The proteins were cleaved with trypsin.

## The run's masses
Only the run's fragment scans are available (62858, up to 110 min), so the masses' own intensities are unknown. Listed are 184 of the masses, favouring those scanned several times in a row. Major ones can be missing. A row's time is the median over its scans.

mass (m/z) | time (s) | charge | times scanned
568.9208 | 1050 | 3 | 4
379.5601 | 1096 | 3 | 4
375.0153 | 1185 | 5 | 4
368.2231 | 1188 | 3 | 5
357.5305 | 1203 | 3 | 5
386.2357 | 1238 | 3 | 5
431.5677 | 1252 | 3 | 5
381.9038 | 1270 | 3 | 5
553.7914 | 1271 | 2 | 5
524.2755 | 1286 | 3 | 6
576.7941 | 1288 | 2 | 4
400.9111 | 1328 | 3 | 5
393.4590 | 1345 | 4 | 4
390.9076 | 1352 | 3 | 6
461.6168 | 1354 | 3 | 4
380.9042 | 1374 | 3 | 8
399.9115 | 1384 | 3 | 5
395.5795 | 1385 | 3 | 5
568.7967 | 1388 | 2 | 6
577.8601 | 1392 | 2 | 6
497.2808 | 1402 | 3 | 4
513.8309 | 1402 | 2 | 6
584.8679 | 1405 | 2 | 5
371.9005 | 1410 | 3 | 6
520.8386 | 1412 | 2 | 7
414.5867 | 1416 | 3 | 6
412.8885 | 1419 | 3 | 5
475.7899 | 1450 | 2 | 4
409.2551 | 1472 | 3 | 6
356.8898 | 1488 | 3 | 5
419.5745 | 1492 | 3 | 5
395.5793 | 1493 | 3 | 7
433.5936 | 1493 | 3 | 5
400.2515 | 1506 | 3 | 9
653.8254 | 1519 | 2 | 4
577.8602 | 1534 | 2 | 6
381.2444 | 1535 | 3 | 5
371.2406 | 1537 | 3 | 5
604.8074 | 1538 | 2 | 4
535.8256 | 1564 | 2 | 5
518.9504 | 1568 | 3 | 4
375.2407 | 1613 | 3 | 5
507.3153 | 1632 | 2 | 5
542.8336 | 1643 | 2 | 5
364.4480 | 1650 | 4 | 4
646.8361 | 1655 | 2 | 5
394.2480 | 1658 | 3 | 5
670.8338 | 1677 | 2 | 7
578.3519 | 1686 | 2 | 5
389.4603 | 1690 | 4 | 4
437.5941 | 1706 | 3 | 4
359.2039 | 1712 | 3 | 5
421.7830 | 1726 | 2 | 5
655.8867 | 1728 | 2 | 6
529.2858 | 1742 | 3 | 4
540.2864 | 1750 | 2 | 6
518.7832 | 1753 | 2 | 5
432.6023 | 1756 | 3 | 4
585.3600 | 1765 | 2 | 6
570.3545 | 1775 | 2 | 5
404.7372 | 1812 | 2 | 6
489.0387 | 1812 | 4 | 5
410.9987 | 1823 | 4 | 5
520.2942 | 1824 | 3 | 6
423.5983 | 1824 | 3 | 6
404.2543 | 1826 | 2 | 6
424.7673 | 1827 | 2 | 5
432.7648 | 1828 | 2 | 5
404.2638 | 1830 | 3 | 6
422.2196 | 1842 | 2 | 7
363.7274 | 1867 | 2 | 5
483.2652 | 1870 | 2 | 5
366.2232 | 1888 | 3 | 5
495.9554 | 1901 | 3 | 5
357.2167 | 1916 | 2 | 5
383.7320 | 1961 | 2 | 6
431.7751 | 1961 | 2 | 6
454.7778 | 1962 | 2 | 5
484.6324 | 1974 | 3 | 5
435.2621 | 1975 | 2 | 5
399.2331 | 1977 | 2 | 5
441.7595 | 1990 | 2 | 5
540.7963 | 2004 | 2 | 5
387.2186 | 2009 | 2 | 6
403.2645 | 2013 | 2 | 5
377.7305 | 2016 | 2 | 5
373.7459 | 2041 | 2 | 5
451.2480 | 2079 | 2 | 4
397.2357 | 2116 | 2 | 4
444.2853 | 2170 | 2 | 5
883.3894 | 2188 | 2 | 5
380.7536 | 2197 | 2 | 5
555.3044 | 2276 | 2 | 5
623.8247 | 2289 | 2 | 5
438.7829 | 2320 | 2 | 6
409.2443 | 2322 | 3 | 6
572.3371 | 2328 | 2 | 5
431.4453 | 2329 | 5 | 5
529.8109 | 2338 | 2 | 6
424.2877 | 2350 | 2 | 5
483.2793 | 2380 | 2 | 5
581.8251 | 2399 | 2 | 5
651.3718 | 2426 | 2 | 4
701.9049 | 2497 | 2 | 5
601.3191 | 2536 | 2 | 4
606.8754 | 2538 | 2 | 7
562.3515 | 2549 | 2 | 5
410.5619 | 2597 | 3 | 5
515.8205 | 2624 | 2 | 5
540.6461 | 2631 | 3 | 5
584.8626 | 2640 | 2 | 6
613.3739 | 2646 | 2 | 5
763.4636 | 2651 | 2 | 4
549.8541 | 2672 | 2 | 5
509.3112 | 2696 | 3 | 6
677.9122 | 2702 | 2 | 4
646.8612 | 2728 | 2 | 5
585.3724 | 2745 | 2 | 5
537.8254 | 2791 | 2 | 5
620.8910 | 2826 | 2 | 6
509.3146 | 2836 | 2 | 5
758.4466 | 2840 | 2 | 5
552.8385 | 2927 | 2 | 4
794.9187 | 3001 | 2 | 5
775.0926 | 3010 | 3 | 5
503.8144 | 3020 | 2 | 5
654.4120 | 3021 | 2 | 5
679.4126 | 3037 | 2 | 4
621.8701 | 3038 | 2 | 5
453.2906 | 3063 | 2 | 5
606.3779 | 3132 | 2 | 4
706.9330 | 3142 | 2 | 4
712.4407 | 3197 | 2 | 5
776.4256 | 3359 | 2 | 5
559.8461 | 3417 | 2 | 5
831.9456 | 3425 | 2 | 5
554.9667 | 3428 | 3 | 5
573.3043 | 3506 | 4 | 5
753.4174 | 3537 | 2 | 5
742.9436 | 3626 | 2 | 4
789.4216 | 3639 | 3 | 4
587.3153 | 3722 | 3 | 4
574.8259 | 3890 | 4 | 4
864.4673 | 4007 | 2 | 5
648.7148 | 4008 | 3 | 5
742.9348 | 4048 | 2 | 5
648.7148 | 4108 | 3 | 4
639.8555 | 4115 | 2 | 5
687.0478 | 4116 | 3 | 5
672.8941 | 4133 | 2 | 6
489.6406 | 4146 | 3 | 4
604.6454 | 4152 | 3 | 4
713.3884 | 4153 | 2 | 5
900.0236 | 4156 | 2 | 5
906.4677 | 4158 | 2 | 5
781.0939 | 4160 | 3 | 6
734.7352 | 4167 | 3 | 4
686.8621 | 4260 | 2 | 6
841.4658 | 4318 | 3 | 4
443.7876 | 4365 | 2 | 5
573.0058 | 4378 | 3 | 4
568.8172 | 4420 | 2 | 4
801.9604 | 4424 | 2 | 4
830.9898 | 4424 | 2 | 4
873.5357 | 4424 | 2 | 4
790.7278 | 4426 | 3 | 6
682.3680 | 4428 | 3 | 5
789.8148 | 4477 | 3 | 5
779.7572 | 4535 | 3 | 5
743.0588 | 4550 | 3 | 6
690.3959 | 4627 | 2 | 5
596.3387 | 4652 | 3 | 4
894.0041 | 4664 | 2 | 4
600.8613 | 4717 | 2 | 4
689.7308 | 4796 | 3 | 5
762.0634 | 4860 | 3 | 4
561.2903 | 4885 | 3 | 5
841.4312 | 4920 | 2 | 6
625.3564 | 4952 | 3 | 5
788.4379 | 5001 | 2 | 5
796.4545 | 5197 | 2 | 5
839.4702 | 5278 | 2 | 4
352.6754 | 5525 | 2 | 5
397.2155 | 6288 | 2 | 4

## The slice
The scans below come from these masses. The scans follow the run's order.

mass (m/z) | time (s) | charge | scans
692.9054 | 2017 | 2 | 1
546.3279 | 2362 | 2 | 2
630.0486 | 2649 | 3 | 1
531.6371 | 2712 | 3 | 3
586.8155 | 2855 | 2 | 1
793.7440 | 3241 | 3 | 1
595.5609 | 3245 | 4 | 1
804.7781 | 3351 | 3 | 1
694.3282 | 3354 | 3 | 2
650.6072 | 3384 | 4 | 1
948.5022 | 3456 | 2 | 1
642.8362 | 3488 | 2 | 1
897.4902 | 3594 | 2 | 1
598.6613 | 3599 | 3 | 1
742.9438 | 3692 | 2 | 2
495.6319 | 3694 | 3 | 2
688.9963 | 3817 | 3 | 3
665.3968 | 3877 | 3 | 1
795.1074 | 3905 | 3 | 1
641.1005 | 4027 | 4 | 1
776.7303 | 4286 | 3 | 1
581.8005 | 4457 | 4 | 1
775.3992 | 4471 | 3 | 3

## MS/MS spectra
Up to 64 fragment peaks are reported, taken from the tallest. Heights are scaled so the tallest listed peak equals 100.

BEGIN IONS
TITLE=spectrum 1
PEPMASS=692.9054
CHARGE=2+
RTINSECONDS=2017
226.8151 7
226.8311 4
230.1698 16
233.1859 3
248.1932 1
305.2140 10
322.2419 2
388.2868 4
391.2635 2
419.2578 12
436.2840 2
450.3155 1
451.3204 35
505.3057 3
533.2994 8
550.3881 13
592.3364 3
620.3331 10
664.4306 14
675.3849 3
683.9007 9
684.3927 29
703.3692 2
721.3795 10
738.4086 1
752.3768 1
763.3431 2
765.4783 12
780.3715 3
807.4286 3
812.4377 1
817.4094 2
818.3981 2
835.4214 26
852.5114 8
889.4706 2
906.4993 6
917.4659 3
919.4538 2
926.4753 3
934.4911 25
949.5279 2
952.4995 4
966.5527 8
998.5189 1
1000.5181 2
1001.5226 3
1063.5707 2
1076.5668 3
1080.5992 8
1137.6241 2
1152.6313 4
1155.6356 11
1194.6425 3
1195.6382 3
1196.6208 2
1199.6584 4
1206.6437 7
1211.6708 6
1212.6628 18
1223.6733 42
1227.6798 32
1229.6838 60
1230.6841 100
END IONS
Assignments:
- 451.3204: y1 +K(+304.21)
- 550.3881: y2 +V
- 664.4306: y3 +N
- 765.4783: y4 +T
- 852.5114: y5 +S
- 966.5527: y6 +N
- 419.2578: b1 +(+304.21)-N
- 533.2994: b2 +N
- 620.3331: b3 +S
- 721.3795: b4 +T
- 835.4214: b5 +N
- 934.4911: b6 +V
- 949.5279: y6-17
- 703.3692: b4-18
- 817.4094: b5-18
- 818.3981: b5-17
- 917.4659: b6-17
- 391.2635: a1
- 505.3057: a2
- 592.3364: a3
- 807.4286: a5
- 906.4993: a6
- 683.9007: p-18^2+
- 684.3927: p-17^2+
- 305.2140: cleaved tag
Matches: {"(+304.21)-NNSTNVK(+304.21)": "confident"}

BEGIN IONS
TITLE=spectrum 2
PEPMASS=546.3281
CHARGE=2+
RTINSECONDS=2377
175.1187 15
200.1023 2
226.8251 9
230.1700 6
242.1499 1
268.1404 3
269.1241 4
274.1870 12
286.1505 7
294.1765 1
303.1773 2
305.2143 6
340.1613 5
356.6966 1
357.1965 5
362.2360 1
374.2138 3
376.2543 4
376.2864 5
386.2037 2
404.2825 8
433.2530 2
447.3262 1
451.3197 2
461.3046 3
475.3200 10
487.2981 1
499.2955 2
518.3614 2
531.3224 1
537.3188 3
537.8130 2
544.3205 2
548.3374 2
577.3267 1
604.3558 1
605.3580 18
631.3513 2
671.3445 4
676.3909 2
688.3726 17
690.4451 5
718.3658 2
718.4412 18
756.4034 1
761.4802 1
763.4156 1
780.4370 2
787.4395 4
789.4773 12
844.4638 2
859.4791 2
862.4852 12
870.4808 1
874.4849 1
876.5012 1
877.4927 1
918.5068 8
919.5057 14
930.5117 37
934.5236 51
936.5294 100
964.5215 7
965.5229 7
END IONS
Assignments:
- 175.1187: y1 +R
- 303.1773: y2 +Q
- 374.2138: y3 +A
- 487.2981: y4 +L
- 544.3205: y5 +G
- 631.3513: y6 +S
- 688.3726: y7 +G
- 404.2825: b1 +(+304.21)-V
- 461.3046: b2 +G
- 548.3374: b3 +S
- 605.3580: b4 +G
- 718.4412: b5 +L
- 789.4773: b6 +A
- 286.1505: y2-17
- 671.3445: y7-17
- 376.2864: a1
- 690.4451: a5
- 761.4802: a6
- 537.3188: p-18^2+
- 537.8130: p-17^2+
- 242.1499: internal-GLA
- 305.2143: cleaved tag
Matches: {"(+304.21)-VGSGLAQR": "confident"}

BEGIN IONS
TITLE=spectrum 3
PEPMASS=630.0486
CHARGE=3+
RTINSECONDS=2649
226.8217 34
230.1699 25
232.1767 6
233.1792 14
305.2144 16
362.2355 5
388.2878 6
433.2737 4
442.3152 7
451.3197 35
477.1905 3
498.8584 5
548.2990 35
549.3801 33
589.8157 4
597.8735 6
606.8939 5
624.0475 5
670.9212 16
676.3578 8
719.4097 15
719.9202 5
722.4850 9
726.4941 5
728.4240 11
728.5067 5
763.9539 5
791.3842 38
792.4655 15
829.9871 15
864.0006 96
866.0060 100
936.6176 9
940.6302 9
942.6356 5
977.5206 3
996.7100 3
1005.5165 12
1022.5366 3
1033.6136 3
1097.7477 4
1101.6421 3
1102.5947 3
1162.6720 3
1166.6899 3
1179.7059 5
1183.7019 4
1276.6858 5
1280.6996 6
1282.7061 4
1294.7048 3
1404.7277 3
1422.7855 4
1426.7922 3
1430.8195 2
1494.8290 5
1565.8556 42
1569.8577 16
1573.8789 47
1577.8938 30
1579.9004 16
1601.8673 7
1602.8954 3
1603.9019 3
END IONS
Assignments:
- 451.3197: y1 +K(+304.21)
- 442.3152: y2^2+ +K(+304.21)
- 996.7100: y3 +I
- 498.8584: y3^2+
- 1097.7477: y4 +T
- 549.3801: y4^2+
- 606.8939: y5^2+ +D
- 670.9212: y6^2+ +Q
- 763.9539: y8^2+ +AD
- 362.2355: b1 +(+304.21)-G
- 433.2737: b2 +A
- 548.2990: b3 +D
- 676.3578: b4 +Q
- 791.3842: b5 +D
- 1005.5165: b7 +TI
- 719.4097: b8^2+ +K(+304.21)
- 719.9202: y7-17^2+
- 977.5206: a7
- 624.0475: p-18^3+
- 305.2144: cleaved tag
Matches: {"(+304.21)-GADQDTIK(+304.21)K(+304.21)": "confident"}

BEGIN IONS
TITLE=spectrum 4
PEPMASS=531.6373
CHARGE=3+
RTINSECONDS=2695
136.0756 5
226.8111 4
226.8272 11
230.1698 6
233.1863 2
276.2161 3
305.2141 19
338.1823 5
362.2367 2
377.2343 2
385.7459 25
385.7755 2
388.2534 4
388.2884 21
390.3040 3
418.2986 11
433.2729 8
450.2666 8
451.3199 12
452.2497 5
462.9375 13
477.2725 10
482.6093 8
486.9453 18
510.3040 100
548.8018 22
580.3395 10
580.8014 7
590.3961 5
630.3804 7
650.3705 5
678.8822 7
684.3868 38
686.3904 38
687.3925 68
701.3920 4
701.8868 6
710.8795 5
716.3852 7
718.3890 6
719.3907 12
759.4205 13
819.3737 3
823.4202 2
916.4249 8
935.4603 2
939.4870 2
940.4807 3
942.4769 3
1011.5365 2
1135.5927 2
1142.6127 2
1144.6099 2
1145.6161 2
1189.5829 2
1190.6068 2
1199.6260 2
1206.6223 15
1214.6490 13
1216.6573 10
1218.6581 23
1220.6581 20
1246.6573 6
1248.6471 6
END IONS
Assignments:
- 451.3199: y1 +K(+304.21)
- 385.7459: y3^2+ +YR
- 450.2666: y4^2+ +E
- 452.2497: b1 +(+304.21)-M(+15.99)
- 823.4202: b4 +LEE
- 590.3961: y2-17
- 377.2343: y3-17^2+
- 1011.5365: y5-17
- 630.3804: b3-64
- 759.4205: b4-64
- 510.3040: p-64^3+
- 136.0756: imm. Y
- 305.2141: cleaved tag
Matches: {"(+304.21)-M(+15.99)LEEYRK(+304.21)": "fairly confident"}

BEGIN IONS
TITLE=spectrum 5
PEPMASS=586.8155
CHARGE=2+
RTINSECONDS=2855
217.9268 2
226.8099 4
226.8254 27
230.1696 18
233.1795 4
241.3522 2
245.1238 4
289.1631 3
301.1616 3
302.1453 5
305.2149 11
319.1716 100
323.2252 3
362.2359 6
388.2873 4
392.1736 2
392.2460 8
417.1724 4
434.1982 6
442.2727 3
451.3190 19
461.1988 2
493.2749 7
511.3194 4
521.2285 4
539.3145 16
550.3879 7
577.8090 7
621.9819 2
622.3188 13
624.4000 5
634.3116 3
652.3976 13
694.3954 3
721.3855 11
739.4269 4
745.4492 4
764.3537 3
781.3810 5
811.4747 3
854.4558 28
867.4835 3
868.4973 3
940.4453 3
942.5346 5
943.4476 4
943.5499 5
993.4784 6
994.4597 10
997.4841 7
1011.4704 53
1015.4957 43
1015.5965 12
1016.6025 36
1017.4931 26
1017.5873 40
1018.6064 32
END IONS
Assignments:
- 319.1716: y3 +GSR
- 434.1982: y4 +D
- 521.2285: y5 +S
- 634.3116: y6 +I
- 781.3810: y7 +F
- 392.2460: b1 +(+304.21)-S
- 539.3145: b2 +F
- 652.3976: b3 +I
- 739.4269: b4 +S
- 854.4558: b5 +D
- 245.1238: y2-17
- 301.1616: y3-18
- 302.1453: y3-17
- 417.1724: y4-17
- 764.3537: y7-17
- 511.3194: a2
- 624.4000: a3
- 577.8090: p-18^2+
- 305.2149: cleaved tag
Matches: {"(+304.21)-SFISDGSR": "confident"}

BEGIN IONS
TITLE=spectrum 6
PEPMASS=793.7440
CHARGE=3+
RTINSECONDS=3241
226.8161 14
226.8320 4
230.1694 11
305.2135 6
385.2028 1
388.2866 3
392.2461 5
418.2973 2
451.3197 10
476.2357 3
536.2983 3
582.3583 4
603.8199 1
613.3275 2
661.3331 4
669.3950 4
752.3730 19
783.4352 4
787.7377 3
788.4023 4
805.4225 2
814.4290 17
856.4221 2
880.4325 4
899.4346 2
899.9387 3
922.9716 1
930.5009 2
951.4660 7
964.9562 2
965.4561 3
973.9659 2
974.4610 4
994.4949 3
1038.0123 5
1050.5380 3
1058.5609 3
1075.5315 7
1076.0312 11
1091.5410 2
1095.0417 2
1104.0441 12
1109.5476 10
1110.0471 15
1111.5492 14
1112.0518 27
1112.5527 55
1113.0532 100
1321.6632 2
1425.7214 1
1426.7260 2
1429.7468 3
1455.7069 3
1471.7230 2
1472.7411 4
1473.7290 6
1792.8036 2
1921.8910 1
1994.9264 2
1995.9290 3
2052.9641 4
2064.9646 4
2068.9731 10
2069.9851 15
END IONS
Assignments:
- 451.3197: y1 +K(+304.21)
- 582.3583: y2 +M
- 669.3950: y3 +S
- 783.4352: y4 +N
- 930.5009: y5 +F
- 1058.5609: y6 +Q
- 814.4290: y11^2+
- 994.4949: y15^2+
- 392.2461: b1 +(+304.21)-S
- 536.2983: b3 +GS
- 752.3730: b5 +TD
- 880.4325: b6 +Q
- 951.4660: b7 +A
- 1050.5380: b8 +V
- 603.8199: b9^2+ +R
- 1321.6632: b10 +D
- 661.3331: b10^2+
- 899.4346: b14^2+
- 964.9562: b15^2+ +M
- 805.4225: y11-18^2+
- 787.7377: p-18^3+
- 305.2135: cleaved tag
- 899.9387: b14^2+ 13C
- 965.4561: b15^2+ 13C
Matches: {"(+304.21)-SGSTDQAVRDQFNSMK(+304.21)": "confident"}

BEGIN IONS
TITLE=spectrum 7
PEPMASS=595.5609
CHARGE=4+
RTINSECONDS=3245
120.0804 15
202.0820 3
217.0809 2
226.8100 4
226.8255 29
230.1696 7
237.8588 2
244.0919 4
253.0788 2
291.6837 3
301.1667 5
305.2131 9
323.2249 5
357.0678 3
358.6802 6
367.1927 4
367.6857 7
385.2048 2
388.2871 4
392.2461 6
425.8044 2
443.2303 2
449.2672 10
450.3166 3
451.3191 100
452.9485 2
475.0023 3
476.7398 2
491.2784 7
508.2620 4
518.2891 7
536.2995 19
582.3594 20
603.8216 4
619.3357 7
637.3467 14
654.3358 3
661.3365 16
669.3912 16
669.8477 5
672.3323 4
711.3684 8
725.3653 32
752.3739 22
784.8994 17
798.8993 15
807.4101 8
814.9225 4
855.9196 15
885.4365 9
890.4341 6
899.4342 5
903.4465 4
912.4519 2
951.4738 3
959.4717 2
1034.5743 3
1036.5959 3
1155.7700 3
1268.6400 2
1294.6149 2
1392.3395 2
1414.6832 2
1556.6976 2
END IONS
Same neutral mass as scan 6, in a different charge state and at about the same time. Recurring here: scan 6's b5, b7, b9^2+, b10^2+, b14^2+, y1, y2 and y3.
Assignments:
- 451.3191: y1 +K(+304.21)
- 582.3594: y2 +M
- 291.6837: y2^2+
- 669.3912: y3 +S
- 392.2461: b1 +(+304.21)-S
- 449.2672: b2 +G
- 536.2995: b3 +S
- 637.3467: b4 +T
- 752.3739: b5 +D
- 951.4738: b7 +QA
- 603.8216: b9^2+ +VR
- 661.3365: b10^2+ +D
- 725.3653: b11^2+ +Q
- 798.8993: b12^2+ +F
- 855.9196: b13^2+ +N
- 899.4342: b14^2+ +S
- 518.2891: b3-18
- 619.3357: b4-18
- 890.4341: b14-18^2+
- 202.0820: internal-NS
- 217.0809: internal-TD
- 244.0919: internal-DQ
- 120.0804: imm. F
- 305.2131: cleaved tag
Matches: {"(+304.21)-SGSTDQAVRDQFNSMK(+304.21)": "confident"}

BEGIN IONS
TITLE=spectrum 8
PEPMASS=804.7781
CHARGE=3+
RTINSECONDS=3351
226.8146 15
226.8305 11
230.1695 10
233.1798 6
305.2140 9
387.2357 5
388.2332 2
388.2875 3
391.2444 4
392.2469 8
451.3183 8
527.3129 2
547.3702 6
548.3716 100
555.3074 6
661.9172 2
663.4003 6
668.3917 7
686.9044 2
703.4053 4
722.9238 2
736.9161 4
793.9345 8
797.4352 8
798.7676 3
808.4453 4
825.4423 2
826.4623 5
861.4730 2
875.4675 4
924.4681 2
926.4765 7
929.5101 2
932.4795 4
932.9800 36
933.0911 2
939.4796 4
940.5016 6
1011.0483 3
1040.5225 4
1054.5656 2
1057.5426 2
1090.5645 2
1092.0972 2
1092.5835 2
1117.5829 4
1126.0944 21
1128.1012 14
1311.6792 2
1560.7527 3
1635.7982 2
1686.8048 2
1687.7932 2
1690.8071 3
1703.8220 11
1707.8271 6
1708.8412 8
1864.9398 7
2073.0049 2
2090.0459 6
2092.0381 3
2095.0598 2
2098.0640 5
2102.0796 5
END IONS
Assignments:
- 451.3183: y1 +K(+304.21)
- 548.3716: y2 +P
- 663.4003: y3 +D
- 826.4623: y4 +Y
- 940.5016: y5 +N
- 686.9044: y6^2+ +K(+304.21)
- 808.4453: y8^2+ +EN
- 929.5101: y10^2+ +LE
- 1011.0483: y11^2+ +Y
- 392.2469: b1 +(+304.21)-S
- 555.3074: b2 +Y
- 668.3917: b3 +L
- 797.4352: b4 +E
- 926.4765: b5 +E
- 1040.5225: b6 +N
- 736.9161: b7^2+ +K(+304.21)
- 793.9345: b8^2+ +N
- 875.4675: b9^2+ +Y
- 1864.9398: b10 +D
- 932.9800: b10^2+
- 924.4681: b10-17^2+
- 527.3129: a2
- 798.7676: p-18^3+
- 825.4423: internal-K(+304.21)NYD
- 305.2140: cleaved tag
Matches: {"(+304.21)-SYLEENK(+304.21)NYDPK(+304.21)": "confident"}

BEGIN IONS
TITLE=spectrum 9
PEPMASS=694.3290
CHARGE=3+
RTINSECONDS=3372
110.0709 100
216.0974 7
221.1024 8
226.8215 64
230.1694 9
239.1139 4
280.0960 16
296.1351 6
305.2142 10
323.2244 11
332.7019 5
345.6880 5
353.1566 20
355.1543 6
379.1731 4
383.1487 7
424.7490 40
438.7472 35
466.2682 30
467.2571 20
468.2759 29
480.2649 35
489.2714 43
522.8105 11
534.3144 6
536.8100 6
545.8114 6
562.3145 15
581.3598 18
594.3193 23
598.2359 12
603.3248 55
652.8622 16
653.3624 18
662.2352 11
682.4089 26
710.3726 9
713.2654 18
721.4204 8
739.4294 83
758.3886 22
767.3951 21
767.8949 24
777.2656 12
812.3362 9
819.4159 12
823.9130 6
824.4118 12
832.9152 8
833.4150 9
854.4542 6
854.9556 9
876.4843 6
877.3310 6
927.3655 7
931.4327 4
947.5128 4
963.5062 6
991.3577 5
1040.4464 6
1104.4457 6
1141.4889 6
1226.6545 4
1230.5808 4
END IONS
Assignments:
- 280.0960: y2 +M(+15.99)N
- 662.2352: y6
- 777.2656: y7 +N(+0.98)
- 991.3577: y9 +DV
- 1104.4457: y10 +L
- 468.2759: b1 +(+304.21)-Y
- 581.3598: b2 +I
- 682.4089: b3 +T
- 739.4294: b4 +G
- 876.4843: b5 +H
- 438.7472: b5^2+
- 489.2714: b6^2+ +T
- 545.8114: b7^2+ +L
- 603.3248: b8^2+ +D
- 652.8622: b9^2+ +V
- 710.3726: b10^2+ +N(+0.98)
- 767.3951: b12^2+ +GG
- 832.9152: b13^2+ +M
- 216.0974: y2-64
- 353.1566: y3-64
- 598.2359: y6-64
- 713.2654: y7-64
- 812.3362: y8-64
- 927.3655: y9-64
- 1040.4464: y10-64
- 1141.4889: y11-64
- 721.4204: b4-18
- 480.2649: b6-18^2+
- 536.8100: b7-18^2+
- 594.3193: b8-18^2+
- 758.3886: b12-18^2+
- 823.9130: b13-18^2+
- 221.1024: internal-HT-18
- 239.1139: internal-HT
- 296.1351: internal-TGH
- 383.1487: internal-GGMH
- 110.0709: imm. H
- 305.2142: cleaved tag
- 653.3624: b9^2+ 13C
- 767.8949: b12^2+ 13C
- 824.4118: b13-18^2+ 13C
- 833.4150: b13^2+ 13C
Matches: {"(+304.21)-YITGHTLDVN(+0.98)GGMHM(+15.99)N": "fairly confident"}

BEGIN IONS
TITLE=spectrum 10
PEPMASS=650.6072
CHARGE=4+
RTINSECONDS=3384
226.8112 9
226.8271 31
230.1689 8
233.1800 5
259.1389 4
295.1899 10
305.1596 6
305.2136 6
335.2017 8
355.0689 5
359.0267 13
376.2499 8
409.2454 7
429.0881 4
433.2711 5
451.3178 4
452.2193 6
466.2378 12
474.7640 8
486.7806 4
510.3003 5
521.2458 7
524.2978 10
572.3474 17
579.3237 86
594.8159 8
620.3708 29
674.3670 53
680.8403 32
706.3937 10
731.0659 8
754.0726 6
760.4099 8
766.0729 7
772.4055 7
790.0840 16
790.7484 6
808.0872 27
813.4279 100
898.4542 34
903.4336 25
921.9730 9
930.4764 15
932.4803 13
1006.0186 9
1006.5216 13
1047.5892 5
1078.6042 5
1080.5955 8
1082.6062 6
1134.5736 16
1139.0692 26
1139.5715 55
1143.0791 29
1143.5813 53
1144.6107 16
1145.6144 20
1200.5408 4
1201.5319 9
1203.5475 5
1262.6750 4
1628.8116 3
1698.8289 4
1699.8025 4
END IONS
Assignments:
- 466.2378: y4
- 579.3237: y5 +I
- 620.3708: y8^2+ +LK(+304.21)D
- 706.3937: y10^2+ +GD
- 921.9730: y14^2+
- 1006.0186: y16^2+ +PA
- 376.2499: b1 +(+304.21)-A
- 433.2711: b2 +G
- 295.1899: b3^2+ +R
- 486.7806: b7^2+
- 594.8159: b9^2+ +SE
- 680.8403: b11^2+ +GD
- 674.3670: b14^3+ +LK(+304.21)D
- 731.0659: b16^3+ +IG
- 305.1596: y2-17
- 572.3474: b3-17
- 335.2017: b4-17^2+
- 305.2136: cleaved tag
- 1006.5216: y16^2+ 13C
Matches: {"(+304.21)-AGRPATNSEGDLK(+304.21)DIGSFR": "confident"}

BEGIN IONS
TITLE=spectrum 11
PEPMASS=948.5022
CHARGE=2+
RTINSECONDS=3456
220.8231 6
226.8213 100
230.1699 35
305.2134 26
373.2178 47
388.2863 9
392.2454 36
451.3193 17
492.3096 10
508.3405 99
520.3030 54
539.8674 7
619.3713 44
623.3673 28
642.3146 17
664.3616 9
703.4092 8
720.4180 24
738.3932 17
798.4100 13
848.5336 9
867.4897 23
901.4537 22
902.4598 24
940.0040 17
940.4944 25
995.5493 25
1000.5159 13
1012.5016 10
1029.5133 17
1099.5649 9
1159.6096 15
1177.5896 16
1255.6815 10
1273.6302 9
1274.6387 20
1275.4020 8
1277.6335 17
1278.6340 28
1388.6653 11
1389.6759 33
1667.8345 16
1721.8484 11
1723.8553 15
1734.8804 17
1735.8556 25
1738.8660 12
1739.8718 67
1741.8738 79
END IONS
Assignments:
- 451.3193: y1 +K(+304.21)
- 508.3405: y2 +G
- 623.3673: y3 +D
- 738.3932: y4 +D
- 901.4537: y5 +Y
- 1029.5133: y6 +Q
- 1277.6335: y8 +TF
- 392.2454: b1 +(+304.21)-S
- 520.3030: b2 +Q
- 619.3713: b3 +V
- 720.4180: b4 +T
- 867.4897: b5 +F
- 995.5493: b6 +Q
- 1273.6302: b8 +YD
- 1388.6653: b9 +D
- 492.3096: a2
- 305.2134: cleaved tag
- 902.4598: y5 13C
Matches: {"(+304.21)-SQVTFQYDDGK(+304.21)": "confident"}

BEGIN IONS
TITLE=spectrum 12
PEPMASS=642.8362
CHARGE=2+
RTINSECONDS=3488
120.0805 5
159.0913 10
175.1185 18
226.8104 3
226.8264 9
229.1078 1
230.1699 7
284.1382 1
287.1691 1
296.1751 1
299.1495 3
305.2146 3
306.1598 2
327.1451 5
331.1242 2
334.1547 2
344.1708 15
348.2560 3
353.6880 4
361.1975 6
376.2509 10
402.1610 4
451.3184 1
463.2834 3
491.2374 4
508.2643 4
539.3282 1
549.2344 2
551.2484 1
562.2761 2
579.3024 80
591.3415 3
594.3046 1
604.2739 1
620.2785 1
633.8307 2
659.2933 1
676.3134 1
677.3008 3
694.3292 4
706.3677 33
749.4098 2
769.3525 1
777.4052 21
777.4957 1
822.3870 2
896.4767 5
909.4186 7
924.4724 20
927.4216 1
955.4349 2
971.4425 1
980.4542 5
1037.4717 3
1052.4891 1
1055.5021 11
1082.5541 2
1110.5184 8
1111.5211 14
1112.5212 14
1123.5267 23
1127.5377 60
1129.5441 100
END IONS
Assignments:
- 175.1185: y1 +R
- 361.1975: y2 +W
- 508.2643: y3 +F
- 579.3024: y4 +A
- 694.3292: y5 +D
- 822.3870: y6 +Q
- 909.4186: y7 +S
- 376.2509: b1 +(+304.21)-A
- 463.2834: b2 +S
- 591.3415: b3 +Q
- 706.3677: b4 +D
- 777.4052: b5 +A
- 924.4724: b6 +F
- 344.1708: y2-17
- 491.2374: y3-17
- 562.2761: y4-17
- 676.3134: y5-18
- 677.3008: y5-17
- 348.2560: a1
- 749.4098: a5
- 896.4767: a6
- 633.8307: p-18^2+
- 306.1598: internal-FW-28
- 331.1242: internal-SQD
- 334.1547: internal-FW
- 402.1610: internal-SQDA
- 120.0805: imm. F
- 159.0913: imm. W
- 305.2146: cleaved tag
Matches: {"(+304.21)-ASQDAFWR": "confident"}

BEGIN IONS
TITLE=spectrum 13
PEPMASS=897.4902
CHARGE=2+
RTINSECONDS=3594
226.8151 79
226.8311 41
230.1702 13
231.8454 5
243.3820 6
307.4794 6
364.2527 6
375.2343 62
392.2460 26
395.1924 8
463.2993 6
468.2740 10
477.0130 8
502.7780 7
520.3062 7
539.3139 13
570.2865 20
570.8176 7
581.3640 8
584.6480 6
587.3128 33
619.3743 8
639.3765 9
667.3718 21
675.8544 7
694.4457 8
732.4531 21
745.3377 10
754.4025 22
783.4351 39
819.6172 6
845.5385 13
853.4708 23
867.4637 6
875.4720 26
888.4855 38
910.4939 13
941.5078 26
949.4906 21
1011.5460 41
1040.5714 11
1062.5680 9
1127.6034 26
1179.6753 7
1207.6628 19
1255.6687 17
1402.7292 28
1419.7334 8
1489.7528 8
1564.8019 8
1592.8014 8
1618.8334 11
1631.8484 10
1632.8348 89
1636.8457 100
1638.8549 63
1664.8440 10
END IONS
Assignments:
- 375.2343: y3 +TVR
- 587.3128: y5 +PD
- 783.4351: y7 +PV
- 941.5078: y9 +GT
- 1040.5714: y10 +V
- 1127.6034: y11 +S
- 1255.6687: y12 +Q
- 1402.7292: y13 +F
- 392.2460: b1 +(+304.21)-S
- 539.3139: b2 +F
- 667.3718: b3 +Q
- 754.4025: b4 +S
- 853.4708: b5 +V
- 910.4939: b6 +G
- 1011.5460: b7 +T
- 1207.6628: b9 +PV
- 1419.7334: b11 +PD
- 570.2865: y5-17
- 867.4637: y8-17
- 364.2527: a1
- 639.3765: a3
- 888.4855: p-18^2+
Matches: {"(+304.21)-SFQSVGTPVPDTVR": "confident"}

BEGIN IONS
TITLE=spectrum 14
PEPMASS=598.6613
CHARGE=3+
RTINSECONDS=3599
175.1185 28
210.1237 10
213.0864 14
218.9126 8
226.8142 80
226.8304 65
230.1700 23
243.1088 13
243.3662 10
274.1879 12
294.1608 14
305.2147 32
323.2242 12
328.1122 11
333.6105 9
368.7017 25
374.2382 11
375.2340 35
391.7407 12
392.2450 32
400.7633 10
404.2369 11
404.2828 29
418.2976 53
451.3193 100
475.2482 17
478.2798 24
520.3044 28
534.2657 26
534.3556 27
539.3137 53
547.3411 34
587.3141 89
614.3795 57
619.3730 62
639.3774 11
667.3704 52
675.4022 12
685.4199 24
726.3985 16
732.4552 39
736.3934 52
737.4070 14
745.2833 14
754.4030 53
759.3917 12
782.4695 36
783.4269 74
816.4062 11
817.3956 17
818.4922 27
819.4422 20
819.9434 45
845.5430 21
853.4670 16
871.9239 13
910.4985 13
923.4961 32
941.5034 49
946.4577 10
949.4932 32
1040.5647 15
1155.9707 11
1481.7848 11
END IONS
Same neutral mass as scan 13, at another charge and at about the same time. The peaks in common include that scan's b4, b5, b6, y3, y5, y7, y9 and y10.
Assignments:
- 175.1185: y1 +R
- 274.1879: y2 +V
- 375.2340: y3 +T
- 587.3141: y5 +PD
- 294.1608: y5^2+
- 783.4269: y7 +PV
- 941.5034: y9 +GT
- 1040.5647: y10 +V
- 392.2450: b1 +(+304.21)-S
- 539.3137: b2 +F
- 667.3704: b3 +Q
- 754.4030: b4 +S
- 853.4670: b5 +V
- 910.4985: b6 +G
- 923.4961: y9-18
- 736.3934: b4-18
- 639.3774: a3
- 305.2147: cleaved tag
Matches: {"(+304.21)-SFQSVGTPVPDTVR": "confident"}
Likely also present: (+304.21)-SQVLLPDDNGK(+304.21), 3+, precursor 598.68. Ions: y1 451.3193, b2 520.3044, b3 619.3730, b4 732.4552, y4 737.4070, b5 845.5430, y6 949.4932

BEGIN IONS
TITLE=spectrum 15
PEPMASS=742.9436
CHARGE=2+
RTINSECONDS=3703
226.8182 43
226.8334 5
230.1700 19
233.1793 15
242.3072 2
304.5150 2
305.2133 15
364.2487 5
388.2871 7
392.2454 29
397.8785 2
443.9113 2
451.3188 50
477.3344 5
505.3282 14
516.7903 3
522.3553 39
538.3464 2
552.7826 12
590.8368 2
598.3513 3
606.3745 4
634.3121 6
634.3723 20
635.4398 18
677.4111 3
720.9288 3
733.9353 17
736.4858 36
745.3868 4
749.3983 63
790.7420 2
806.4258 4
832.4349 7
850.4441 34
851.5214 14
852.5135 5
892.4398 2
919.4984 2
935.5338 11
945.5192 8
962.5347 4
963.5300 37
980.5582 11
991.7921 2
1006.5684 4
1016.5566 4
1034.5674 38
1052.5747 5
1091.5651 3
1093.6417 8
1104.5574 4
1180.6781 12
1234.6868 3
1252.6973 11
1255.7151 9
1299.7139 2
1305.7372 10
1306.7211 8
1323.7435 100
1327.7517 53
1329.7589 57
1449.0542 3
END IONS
Assignments:
- 451.3188: y1 +K(+304.21)
- 522.3553: y2 +A
- 635.4398: y3 +L
- 736.4858: y4 +T
- 851.5214: y5 +D
- 980.5582: y6 +E
- 1093.6417: y7 +L
- 392.2454: b1 +(+304.21)-S
- 505.3282: b2 +L
- 634.3723: b3 +E
- 749.3983: b4 +D
- 850.4441: b5 +T
- 963.5300: b6 +L
- 1034.5674: b7 +A
- 832.4349: b5-18
- 945.5192: b6-18
- 1016.5566: b7-18
- 364.2487: a1
- 477.3344: a2
- 606.3745: a3
- 935.5338: a6
- 1006.5684: a7
- 733.9353: p-18^2+
- 305.2133: cleaved tag
Matches: {"(+304.21)-SLEDTLAK(+304.21)": "confident"}

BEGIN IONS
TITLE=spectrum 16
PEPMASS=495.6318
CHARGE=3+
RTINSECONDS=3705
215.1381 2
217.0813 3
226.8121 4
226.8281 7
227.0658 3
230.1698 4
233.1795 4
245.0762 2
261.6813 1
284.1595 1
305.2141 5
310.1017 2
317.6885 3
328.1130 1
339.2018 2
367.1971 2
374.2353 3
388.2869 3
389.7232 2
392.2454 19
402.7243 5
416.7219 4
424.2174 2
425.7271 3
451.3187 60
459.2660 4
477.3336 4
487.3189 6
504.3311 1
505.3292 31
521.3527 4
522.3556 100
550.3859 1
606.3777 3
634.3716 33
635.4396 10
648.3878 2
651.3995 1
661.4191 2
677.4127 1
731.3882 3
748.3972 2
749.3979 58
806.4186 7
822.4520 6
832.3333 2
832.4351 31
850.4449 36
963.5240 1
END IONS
Same neutral mass as scan 15, in a different charge state and at about the same time. Shared peaks include that scan's b2, b3, b4, b5, b6, y1, y2 and y3.
Assignments:
- 451.3187: y1 +K(+304.21)
- 522.3556: y2 +A
- 261.6813: y2^2+
- 635.4396: y3 +L
- 392.2454: b1 +(+304.21)-S
- 505.3292: b2 +L
- 634.3716: b3 +E
- 749.3979: b4 +D
- 850.4449: b5 +T
- 963.5240: b6 +L
- 487.3189: b2-18
- 731.3882: b4-18
- 832.4351: b5-18
- 477.3336: a2
- 606.3777: a3
- 822.4520: a5
- 215.1381: internal-TL
- 217.0813: internal-DT
- 227.0658: internal-ED-18
- 245.0762: internal-ED
- 305.2141: cleaved tag
Matches: {"(+304.21)-SLEDTLAK(+304.21)": "confident"}

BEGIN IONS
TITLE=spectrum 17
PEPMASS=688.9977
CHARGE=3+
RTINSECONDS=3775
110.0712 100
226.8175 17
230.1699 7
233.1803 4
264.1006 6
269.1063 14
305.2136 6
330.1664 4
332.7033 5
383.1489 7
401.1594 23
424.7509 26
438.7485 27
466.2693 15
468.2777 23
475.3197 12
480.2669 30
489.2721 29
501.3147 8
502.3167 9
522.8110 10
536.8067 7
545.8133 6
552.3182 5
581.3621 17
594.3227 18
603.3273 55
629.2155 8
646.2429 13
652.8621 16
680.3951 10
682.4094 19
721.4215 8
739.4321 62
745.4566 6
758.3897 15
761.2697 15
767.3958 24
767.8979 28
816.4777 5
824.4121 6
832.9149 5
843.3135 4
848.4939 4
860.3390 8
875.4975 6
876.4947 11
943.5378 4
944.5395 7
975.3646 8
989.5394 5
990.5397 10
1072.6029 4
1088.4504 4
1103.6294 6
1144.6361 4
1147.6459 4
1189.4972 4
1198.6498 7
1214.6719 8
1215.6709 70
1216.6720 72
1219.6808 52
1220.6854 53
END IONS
Relative to scan 9, the neutral mass is about 15.99 Da lighter. The peaks in common include that scan's b5, b5^2+, b6^2+, b7^2+, b8^2+, b9^2+, b12^2+ and b13^2+. Shifted by that mass: scan 9's y2 to 264.1006, y6 to 646.2429, y7 to 761.2697, y9 to 975.3646, y10 to 1088.4504.
Assignments:
- 264.1006: y2 +MN
- 401.1594: y3 +H
- 646.2429: y6 +GGM
- 761.2697: y7 +N(+0.98)
- 860.3390: y8 +V
- 975.3646: y9 +D
- 1088.4504: y10 +L
- 1189.4972: y11 +T
- 468.2777: b1 +(+304.21)-Y
- 581.3621: b2 +I
- 682.4094: b3 +T
- 739.4321: b4 +G
- 876.4947: b5 +H
- 438.7485: b5^2+
- 489.2721: b6^2+ +T
- 545.8133: b7^2+ +L
- 603.3273: b8^2+ +D
- 652.8621: b9^2+ +V
- 767.3958: b12^2+ +N(+0.98)GG
- 832.9149: b13^2+ +M
- 383.1489: y3-18
- 629.2155: y6-17
- 843.3135: y8-17
- 721.4215: b4-18
- 480.2669: b6-18^2+
- 1072.6029: b7-18
- 536.8067: b7-18^2+
- 594.3227: b8-18^2+
- 758.3897: b12-18^2+
- 848.4939: a5
- 269.1063: internal-MH
- 330.1664: internal-TLD
- 110.0712: imm. H
- 305.2136: cleaved tag
- 767.8979: b12^2+ 13C
Matches: {"(+304.21)-YITGHTLDVN(+0.98)GGMHMN": "confident"}

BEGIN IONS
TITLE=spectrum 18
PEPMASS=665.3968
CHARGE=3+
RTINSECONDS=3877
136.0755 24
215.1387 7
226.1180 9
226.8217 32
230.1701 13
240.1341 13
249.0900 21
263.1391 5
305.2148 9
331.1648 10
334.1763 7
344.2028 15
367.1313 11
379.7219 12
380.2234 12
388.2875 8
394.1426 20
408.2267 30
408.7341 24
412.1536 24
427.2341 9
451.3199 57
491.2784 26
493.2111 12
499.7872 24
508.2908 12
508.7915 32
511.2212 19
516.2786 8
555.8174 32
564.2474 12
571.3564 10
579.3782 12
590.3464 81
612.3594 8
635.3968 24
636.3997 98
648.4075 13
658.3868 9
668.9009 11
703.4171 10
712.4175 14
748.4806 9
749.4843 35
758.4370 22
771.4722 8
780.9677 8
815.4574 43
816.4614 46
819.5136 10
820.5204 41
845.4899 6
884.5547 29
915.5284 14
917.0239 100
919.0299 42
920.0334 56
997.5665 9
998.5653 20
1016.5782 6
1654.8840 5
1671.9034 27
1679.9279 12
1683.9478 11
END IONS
Assignments:
- 571.3564: y5
- 658.3868: y6 +S
- 771.4722: y7 +L
- 884.5547: y8 +L
- 780.9677: y11^2+ +K(+304.21)ED
- 555.8174: b4^2+
- 612.3594: b5^2+ +L
- 668.9009: b6^2+ +L
- 712.4175: b7^2+ +S
- 703.4171: b7-18^2+
- 305.2148: cleaved tag
Matches: {"(+304.21)-EK(+304.21)EDLLSPVTVR": "fairly confident"}

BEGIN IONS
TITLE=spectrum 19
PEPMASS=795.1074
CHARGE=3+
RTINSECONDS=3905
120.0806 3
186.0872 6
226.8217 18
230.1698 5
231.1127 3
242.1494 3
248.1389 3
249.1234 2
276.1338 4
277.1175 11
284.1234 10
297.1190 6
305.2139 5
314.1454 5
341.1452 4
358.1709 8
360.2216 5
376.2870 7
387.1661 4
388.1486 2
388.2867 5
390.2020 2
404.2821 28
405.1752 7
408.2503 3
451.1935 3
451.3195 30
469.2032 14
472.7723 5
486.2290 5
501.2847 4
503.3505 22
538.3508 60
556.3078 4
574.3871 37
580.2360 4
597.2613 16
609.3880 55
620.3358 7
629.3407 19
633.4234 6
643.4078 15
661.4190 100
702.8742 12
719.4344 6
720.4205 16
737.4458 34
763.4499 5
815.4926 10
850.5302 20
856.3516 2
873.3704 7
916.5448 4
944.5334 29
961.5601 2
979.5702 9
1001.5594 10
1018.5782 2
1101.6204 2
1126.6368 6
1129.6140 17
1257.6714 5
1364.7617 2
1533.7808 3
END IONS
Assignments:
- 451.3195: y1 +K(+304.21)
- 538.3508: y2 +S
- 609.3880: y3 +A
- 737.4458: y4 +Q
- 850.5302: y5 +I
- 979.5702: y6 +E
- 1126.6368: y7 +F
- 404.2821: b1 +(+304.21)-V
- 503.3505: b2 +V
- 574.3871: b3 +A
- 661.4190: b4 +S
- 815.4926: b6 +PG
- 944.5334: b7 +Q(+0.98)
- 1001.5594: b8 +G
- 1129.6140: b9 +Q
- 1257.6714: b10 +Q
- 1533.7808: b12 +FE
- 719.4344: y4-18
- 720.4205: y4-17
- 360.2216: y4-18^2+
- 961.5601: y6-18
- 643.4078: b4-18
- 376.2870: a1
- 633.4234: a4
- 916.5448: a7
- 1101.6204: a9
- 186.0872: internal-GQ
- 242.1494: internal-IQ
- 248.1389: internal-QF-28
- 249.1234: internal-FE-28
- 276.1338: internal-QF
- 277.1175: internal-FE
- 284.1234: internal-PGQ(+0.98)
- 314.1454: internal-GQQ
- 341.1452: internal-PGQ(+0.98)G
- 387.1661: internal-QFE-18
- 390.2020: internal-FEI
- 405.1752: internal-QFE
- 469.2032: internal-PGQ(+0.98)GQ
- 597.2613: internal-PGQ(+0.98)GQQ
- 120.0806: imm. F
- 305.2139: cleaved tag
Matches: {"(+304.21)-VVASPGQ(+0.98)GQQFEIQASK(+304.21)": "confident"}

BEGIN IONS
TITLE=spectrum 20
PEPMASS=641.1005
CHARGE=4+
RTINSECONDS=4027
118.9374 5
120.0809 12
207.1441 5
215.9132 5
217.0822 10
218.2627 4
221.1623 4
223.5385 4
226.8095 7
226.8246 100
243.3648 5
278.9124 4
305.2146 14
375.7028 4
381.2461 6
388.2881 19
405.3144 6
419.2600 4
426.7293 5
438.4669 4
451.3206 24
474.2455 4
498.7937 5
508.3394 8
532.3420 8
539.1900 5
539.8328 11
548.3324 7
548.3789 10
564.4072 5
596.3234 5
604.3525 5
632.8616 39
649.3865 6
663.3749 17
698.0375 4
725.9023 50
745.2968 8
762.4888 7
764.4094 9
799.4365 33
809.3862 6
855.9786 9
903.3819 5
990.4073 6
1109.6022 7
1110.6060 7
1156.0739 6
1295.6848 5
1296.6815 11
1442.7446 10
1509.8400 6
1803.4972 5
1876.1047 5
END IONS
Assignments:
- 451.3206: y1 +K(+304.21)
- 539.8328: y6^2+
- 604.3525: y7^2+ +E
- 632.8616: y8^2+ +G
- 725.9023: y9^2+ +W
- 799.4365: y10^2+ +F
- 855.9786: y11^2+ +L
- 217.0822: b2 +TD
- 649.3865: b3 +K(+304.21)
- 764.4094: b4 +D
- 120.0809: imm. F
- 305.2146: cleaved tag
Matches: {"TDK(+304.21)DSLFWGEQTIERK(+304.21)": "confident"}

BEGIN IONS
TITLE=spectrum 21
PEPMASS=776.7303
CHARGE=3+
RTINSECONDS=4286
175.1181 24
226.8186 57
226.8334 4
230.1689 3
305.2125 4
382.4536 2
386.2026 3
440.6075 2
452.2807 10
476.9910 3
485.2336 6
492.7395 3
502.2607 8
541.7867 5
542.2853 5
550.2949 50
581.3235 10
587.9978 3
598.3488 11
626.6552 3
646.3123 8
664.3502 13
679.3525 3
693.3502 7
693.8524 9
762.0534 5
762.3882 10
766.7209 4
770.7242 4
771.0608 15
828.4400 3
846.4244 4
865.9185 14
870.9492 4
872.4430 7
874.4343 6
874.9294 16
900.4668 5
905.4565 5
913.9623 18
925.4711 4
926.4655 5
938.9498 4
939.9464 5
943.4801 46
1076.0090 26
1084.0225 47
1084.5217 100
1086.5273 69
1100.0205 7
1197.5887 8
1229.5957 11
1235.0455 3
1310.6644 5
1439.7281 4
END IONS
Assignments:
- 175.1181: y1 +R
- 502.2607: y4 +PTE
- 646.3123: y6 +GS
- 846.4244: y8 +SL
- 943.4801: y9 +P
- 550.2949: y10^2+ +R
- 664.3502: y12^2+ +ID
- 874.4343: y15^2+ +W(+3.99)TE
- 938.9498: y16^2+ +E
- 452.2807: b1 +(+304.21)-F
- 581.3235: b2 +E
- 872.4430: b4 +W(+3.99)T
- 1229.5957: b7 +EID
- 693.3502: b8^2+ +R
- 913.9623: b13^2+
- 485.2336: y4-17
- 925.4711: y9-18
- 1197.5887: y11-17
- 1310.6644: y12-17
- 865.9185: y15-17^2+
- 905.4565: b13-17^2+
- 770.7242: p-18^3+
- 305.2125: cleaved tag
- 693.8524: b8^2+ 13C
Matches: {"(+304.21)-FEW(+3.99)TEIDRPSLGSPTER": "fairly confident"}

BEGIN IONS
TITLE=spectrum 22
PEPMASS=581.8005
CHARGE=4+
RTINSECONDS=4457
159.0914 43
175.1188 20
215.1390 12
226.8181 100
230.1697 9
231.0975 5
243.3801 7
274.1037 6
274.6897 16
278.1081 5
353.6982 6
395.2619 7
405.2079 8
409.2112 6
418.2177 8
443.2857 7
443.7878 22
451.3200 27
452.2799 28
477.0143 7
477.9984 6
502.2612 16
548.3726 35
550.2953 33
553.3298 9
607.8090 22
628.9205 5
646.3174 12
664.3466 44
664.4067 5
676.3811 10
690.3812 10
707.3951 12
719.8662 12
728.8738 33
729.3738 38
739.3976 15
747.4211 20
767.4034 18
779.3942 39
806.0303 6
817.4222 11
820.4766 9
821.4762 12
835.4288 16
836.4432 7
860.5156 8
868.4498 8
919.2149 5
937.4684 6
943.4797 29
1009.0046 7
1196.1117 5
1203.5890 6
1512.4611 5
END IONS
Against scan 21, this peptide measures about 4.00 Da lighter. Recurring here: scan 21's b1, y1, y4, y6, y9, y10^2+ and y12^2+. Moved by the same mass: that scan's b4 to 868.4498.
Assignments:
- 175.1188: y1 +R
- 405.2079: y3 +TE
- 502.2612: y4 +P
- 646.3174: y6 +GS
- 943.4797: y9 +PSL
- 550.2953: y10^2+ +R
- 607.8090: y11^2+ +D
- 664.3466: y12^2+ +I
- 728.8738: y13^2+ +E
- 779.3942: y14^2+ +T
- 452.2799: b1 +(+304.21)-F
- 767.4034: b3 +EW
- 868.4498: b4 +T
- 719.8662: y13-18^2+
- 553.3298: a2
- 231.0975: internal-TE
- 159.0914: imm. W
- 729.3738: y13^2+ 13C
Matches: {"(+304.21)-FEWTEIDRPSLGSPTER": "confident"}

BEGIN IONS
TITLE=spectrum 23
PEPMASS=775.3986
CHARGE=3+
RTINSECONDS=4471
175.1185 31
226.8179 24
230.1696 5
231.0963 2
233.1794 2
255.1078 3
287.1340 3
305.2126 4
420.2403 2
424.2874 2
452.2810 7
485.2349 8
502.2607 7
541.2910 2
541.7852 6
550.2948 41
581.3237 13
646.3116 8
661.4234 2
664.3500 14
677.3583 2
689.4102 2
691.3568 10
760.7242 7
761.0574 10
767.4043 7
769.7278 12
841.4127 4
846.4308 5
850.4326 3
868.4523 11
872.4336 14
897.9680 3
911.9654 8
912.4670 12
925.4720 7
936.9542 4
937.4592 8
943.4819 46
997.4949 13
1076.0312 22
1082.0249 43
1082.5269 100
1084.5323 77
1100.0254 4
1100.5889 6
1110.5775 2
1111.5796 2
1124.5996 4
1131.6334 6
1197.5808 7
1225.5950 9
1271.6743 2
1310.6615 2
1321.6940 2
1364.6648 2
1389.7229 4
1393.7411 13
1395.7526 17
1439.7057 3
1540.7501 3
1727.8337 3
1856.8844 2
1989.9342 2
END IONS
Same neutral mass as scan 22, at another charge and at about the same time. The peaks in common include that scan's b3, b4, y1, y4, y6, y9, y10^2+ and y12^2+.
Assignments:
- 175.1185: y1 +R
- 502.2607: y4 +PTE
- 646.3116: y6 +GS
- 846.4308: y8 +SL
- 943.4819: y9 +P
- 550.2948: y10^2+ +R
- 664.3500: y12^2+ +ID
- 872.4336: y15^2+ +WTE
- 936.9542: y16^2+ +E
- 452.2810: b1 +(+304.21)-F
- 581.3237: b2 +E
- 767.4043: b3 +W
- 868.4523: b4 +T
- 997.4949: b5 +E
- 1110.5775: b6 +I
- 1225.5950: b7 +D
- 691.3568: b8^2+ +R
- 911.9654: b13^2+
- 287.1340: y2-17
- 485.2349: y4-17
- 925.4720: y9-18
- 541.2910: y10-18^2+
- 541.7852: y10-17^2+
- 1197.5808: y11-17
- 1310.6615: y12-17
- 1439.7057: y13-17
- 1540.7501: y14-17
- 850.4326: b4-18
- 1364.6648: b8-17
- 424.2874: a1
- 769.7278: p-17^3+
- 231.0963: internal-TE
- 305.2126: cleaved tag
- 912.4670: b13^2+ 13C
- 937.4592: y16^2+ 13C
- 1111.5796: b6 13C
Matches: {"(+304.21)-FEWTEIDRPSLGSPTER": "confident"}

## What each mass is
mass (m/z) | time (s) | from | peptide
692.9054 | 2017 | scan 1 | (+304.21)-NNSTNVK(+304.21)
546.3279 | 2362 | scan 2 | (+304.21)-VGSGLAQR
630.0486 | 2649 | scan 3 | (+304.21)-GADQDTIK(+304.21)K(+304.21)
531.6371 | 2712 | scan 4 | (+304.21)-M(+15.99)LEEYRK(+304.21)
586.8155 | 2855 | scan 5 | (+304.21)-SFISDGSR
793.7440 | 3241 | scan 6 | (+304.21)-SGSTDQAVRDQFNSMK(+304.21)
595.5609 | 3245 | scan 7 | (+304.21)-SGSTDQAVRDQFNSMK(+304.21)
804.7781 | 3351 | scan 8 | (+304.21)-SYLEENK(+304.21)NYDPK(+304.21)
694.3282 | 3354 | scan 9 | (+304.21)-YITGHTLDVN(+0.98)GGMHM(+15.99)N
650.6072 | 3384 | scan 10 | (+304.21)-AGRPATNSEGDLK(+304.21)DIGSFR
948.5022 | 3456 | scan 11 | (+304.21)-SQVTFQYDDGK(+304.21)
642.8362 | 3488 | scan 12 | (+304.21)-ASQDAFWR
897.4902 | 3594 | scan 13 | (+304.21)-SFQSVGTPVPDTVR
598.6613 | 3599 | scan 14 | (+304.21)-SFQSVGTPVPDTVR
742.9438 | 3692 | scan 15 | (+304.21)-SLEDTLAK(+304.21)
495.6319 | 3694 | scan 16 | (+304.21)-SLEDTLAK(+304.21)
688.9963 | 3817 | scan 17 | (+304.21)-YITGHTLDVN(+0.98)GGMHMN
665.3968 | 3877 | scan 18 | (+304.21)-EK(+304.21)EDLLSPVTVR
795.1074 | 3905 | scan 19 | (+304.21)-VVASPGQ(+0.98)GQQFEIQASK(+304.21)
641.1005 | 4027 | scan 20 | TDK(+304.21)DSLFWGEQTIERK(+304.21)
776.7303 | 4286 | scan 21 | (+304.21)-FEW(+3.99)TEIDRPSLGSPTER
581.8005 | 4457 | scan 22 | (+304.21)-FEWTEIDRPSLGSPTER
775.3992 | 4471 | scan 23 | (+304.21)-FEWTEIDRPSLGSPTER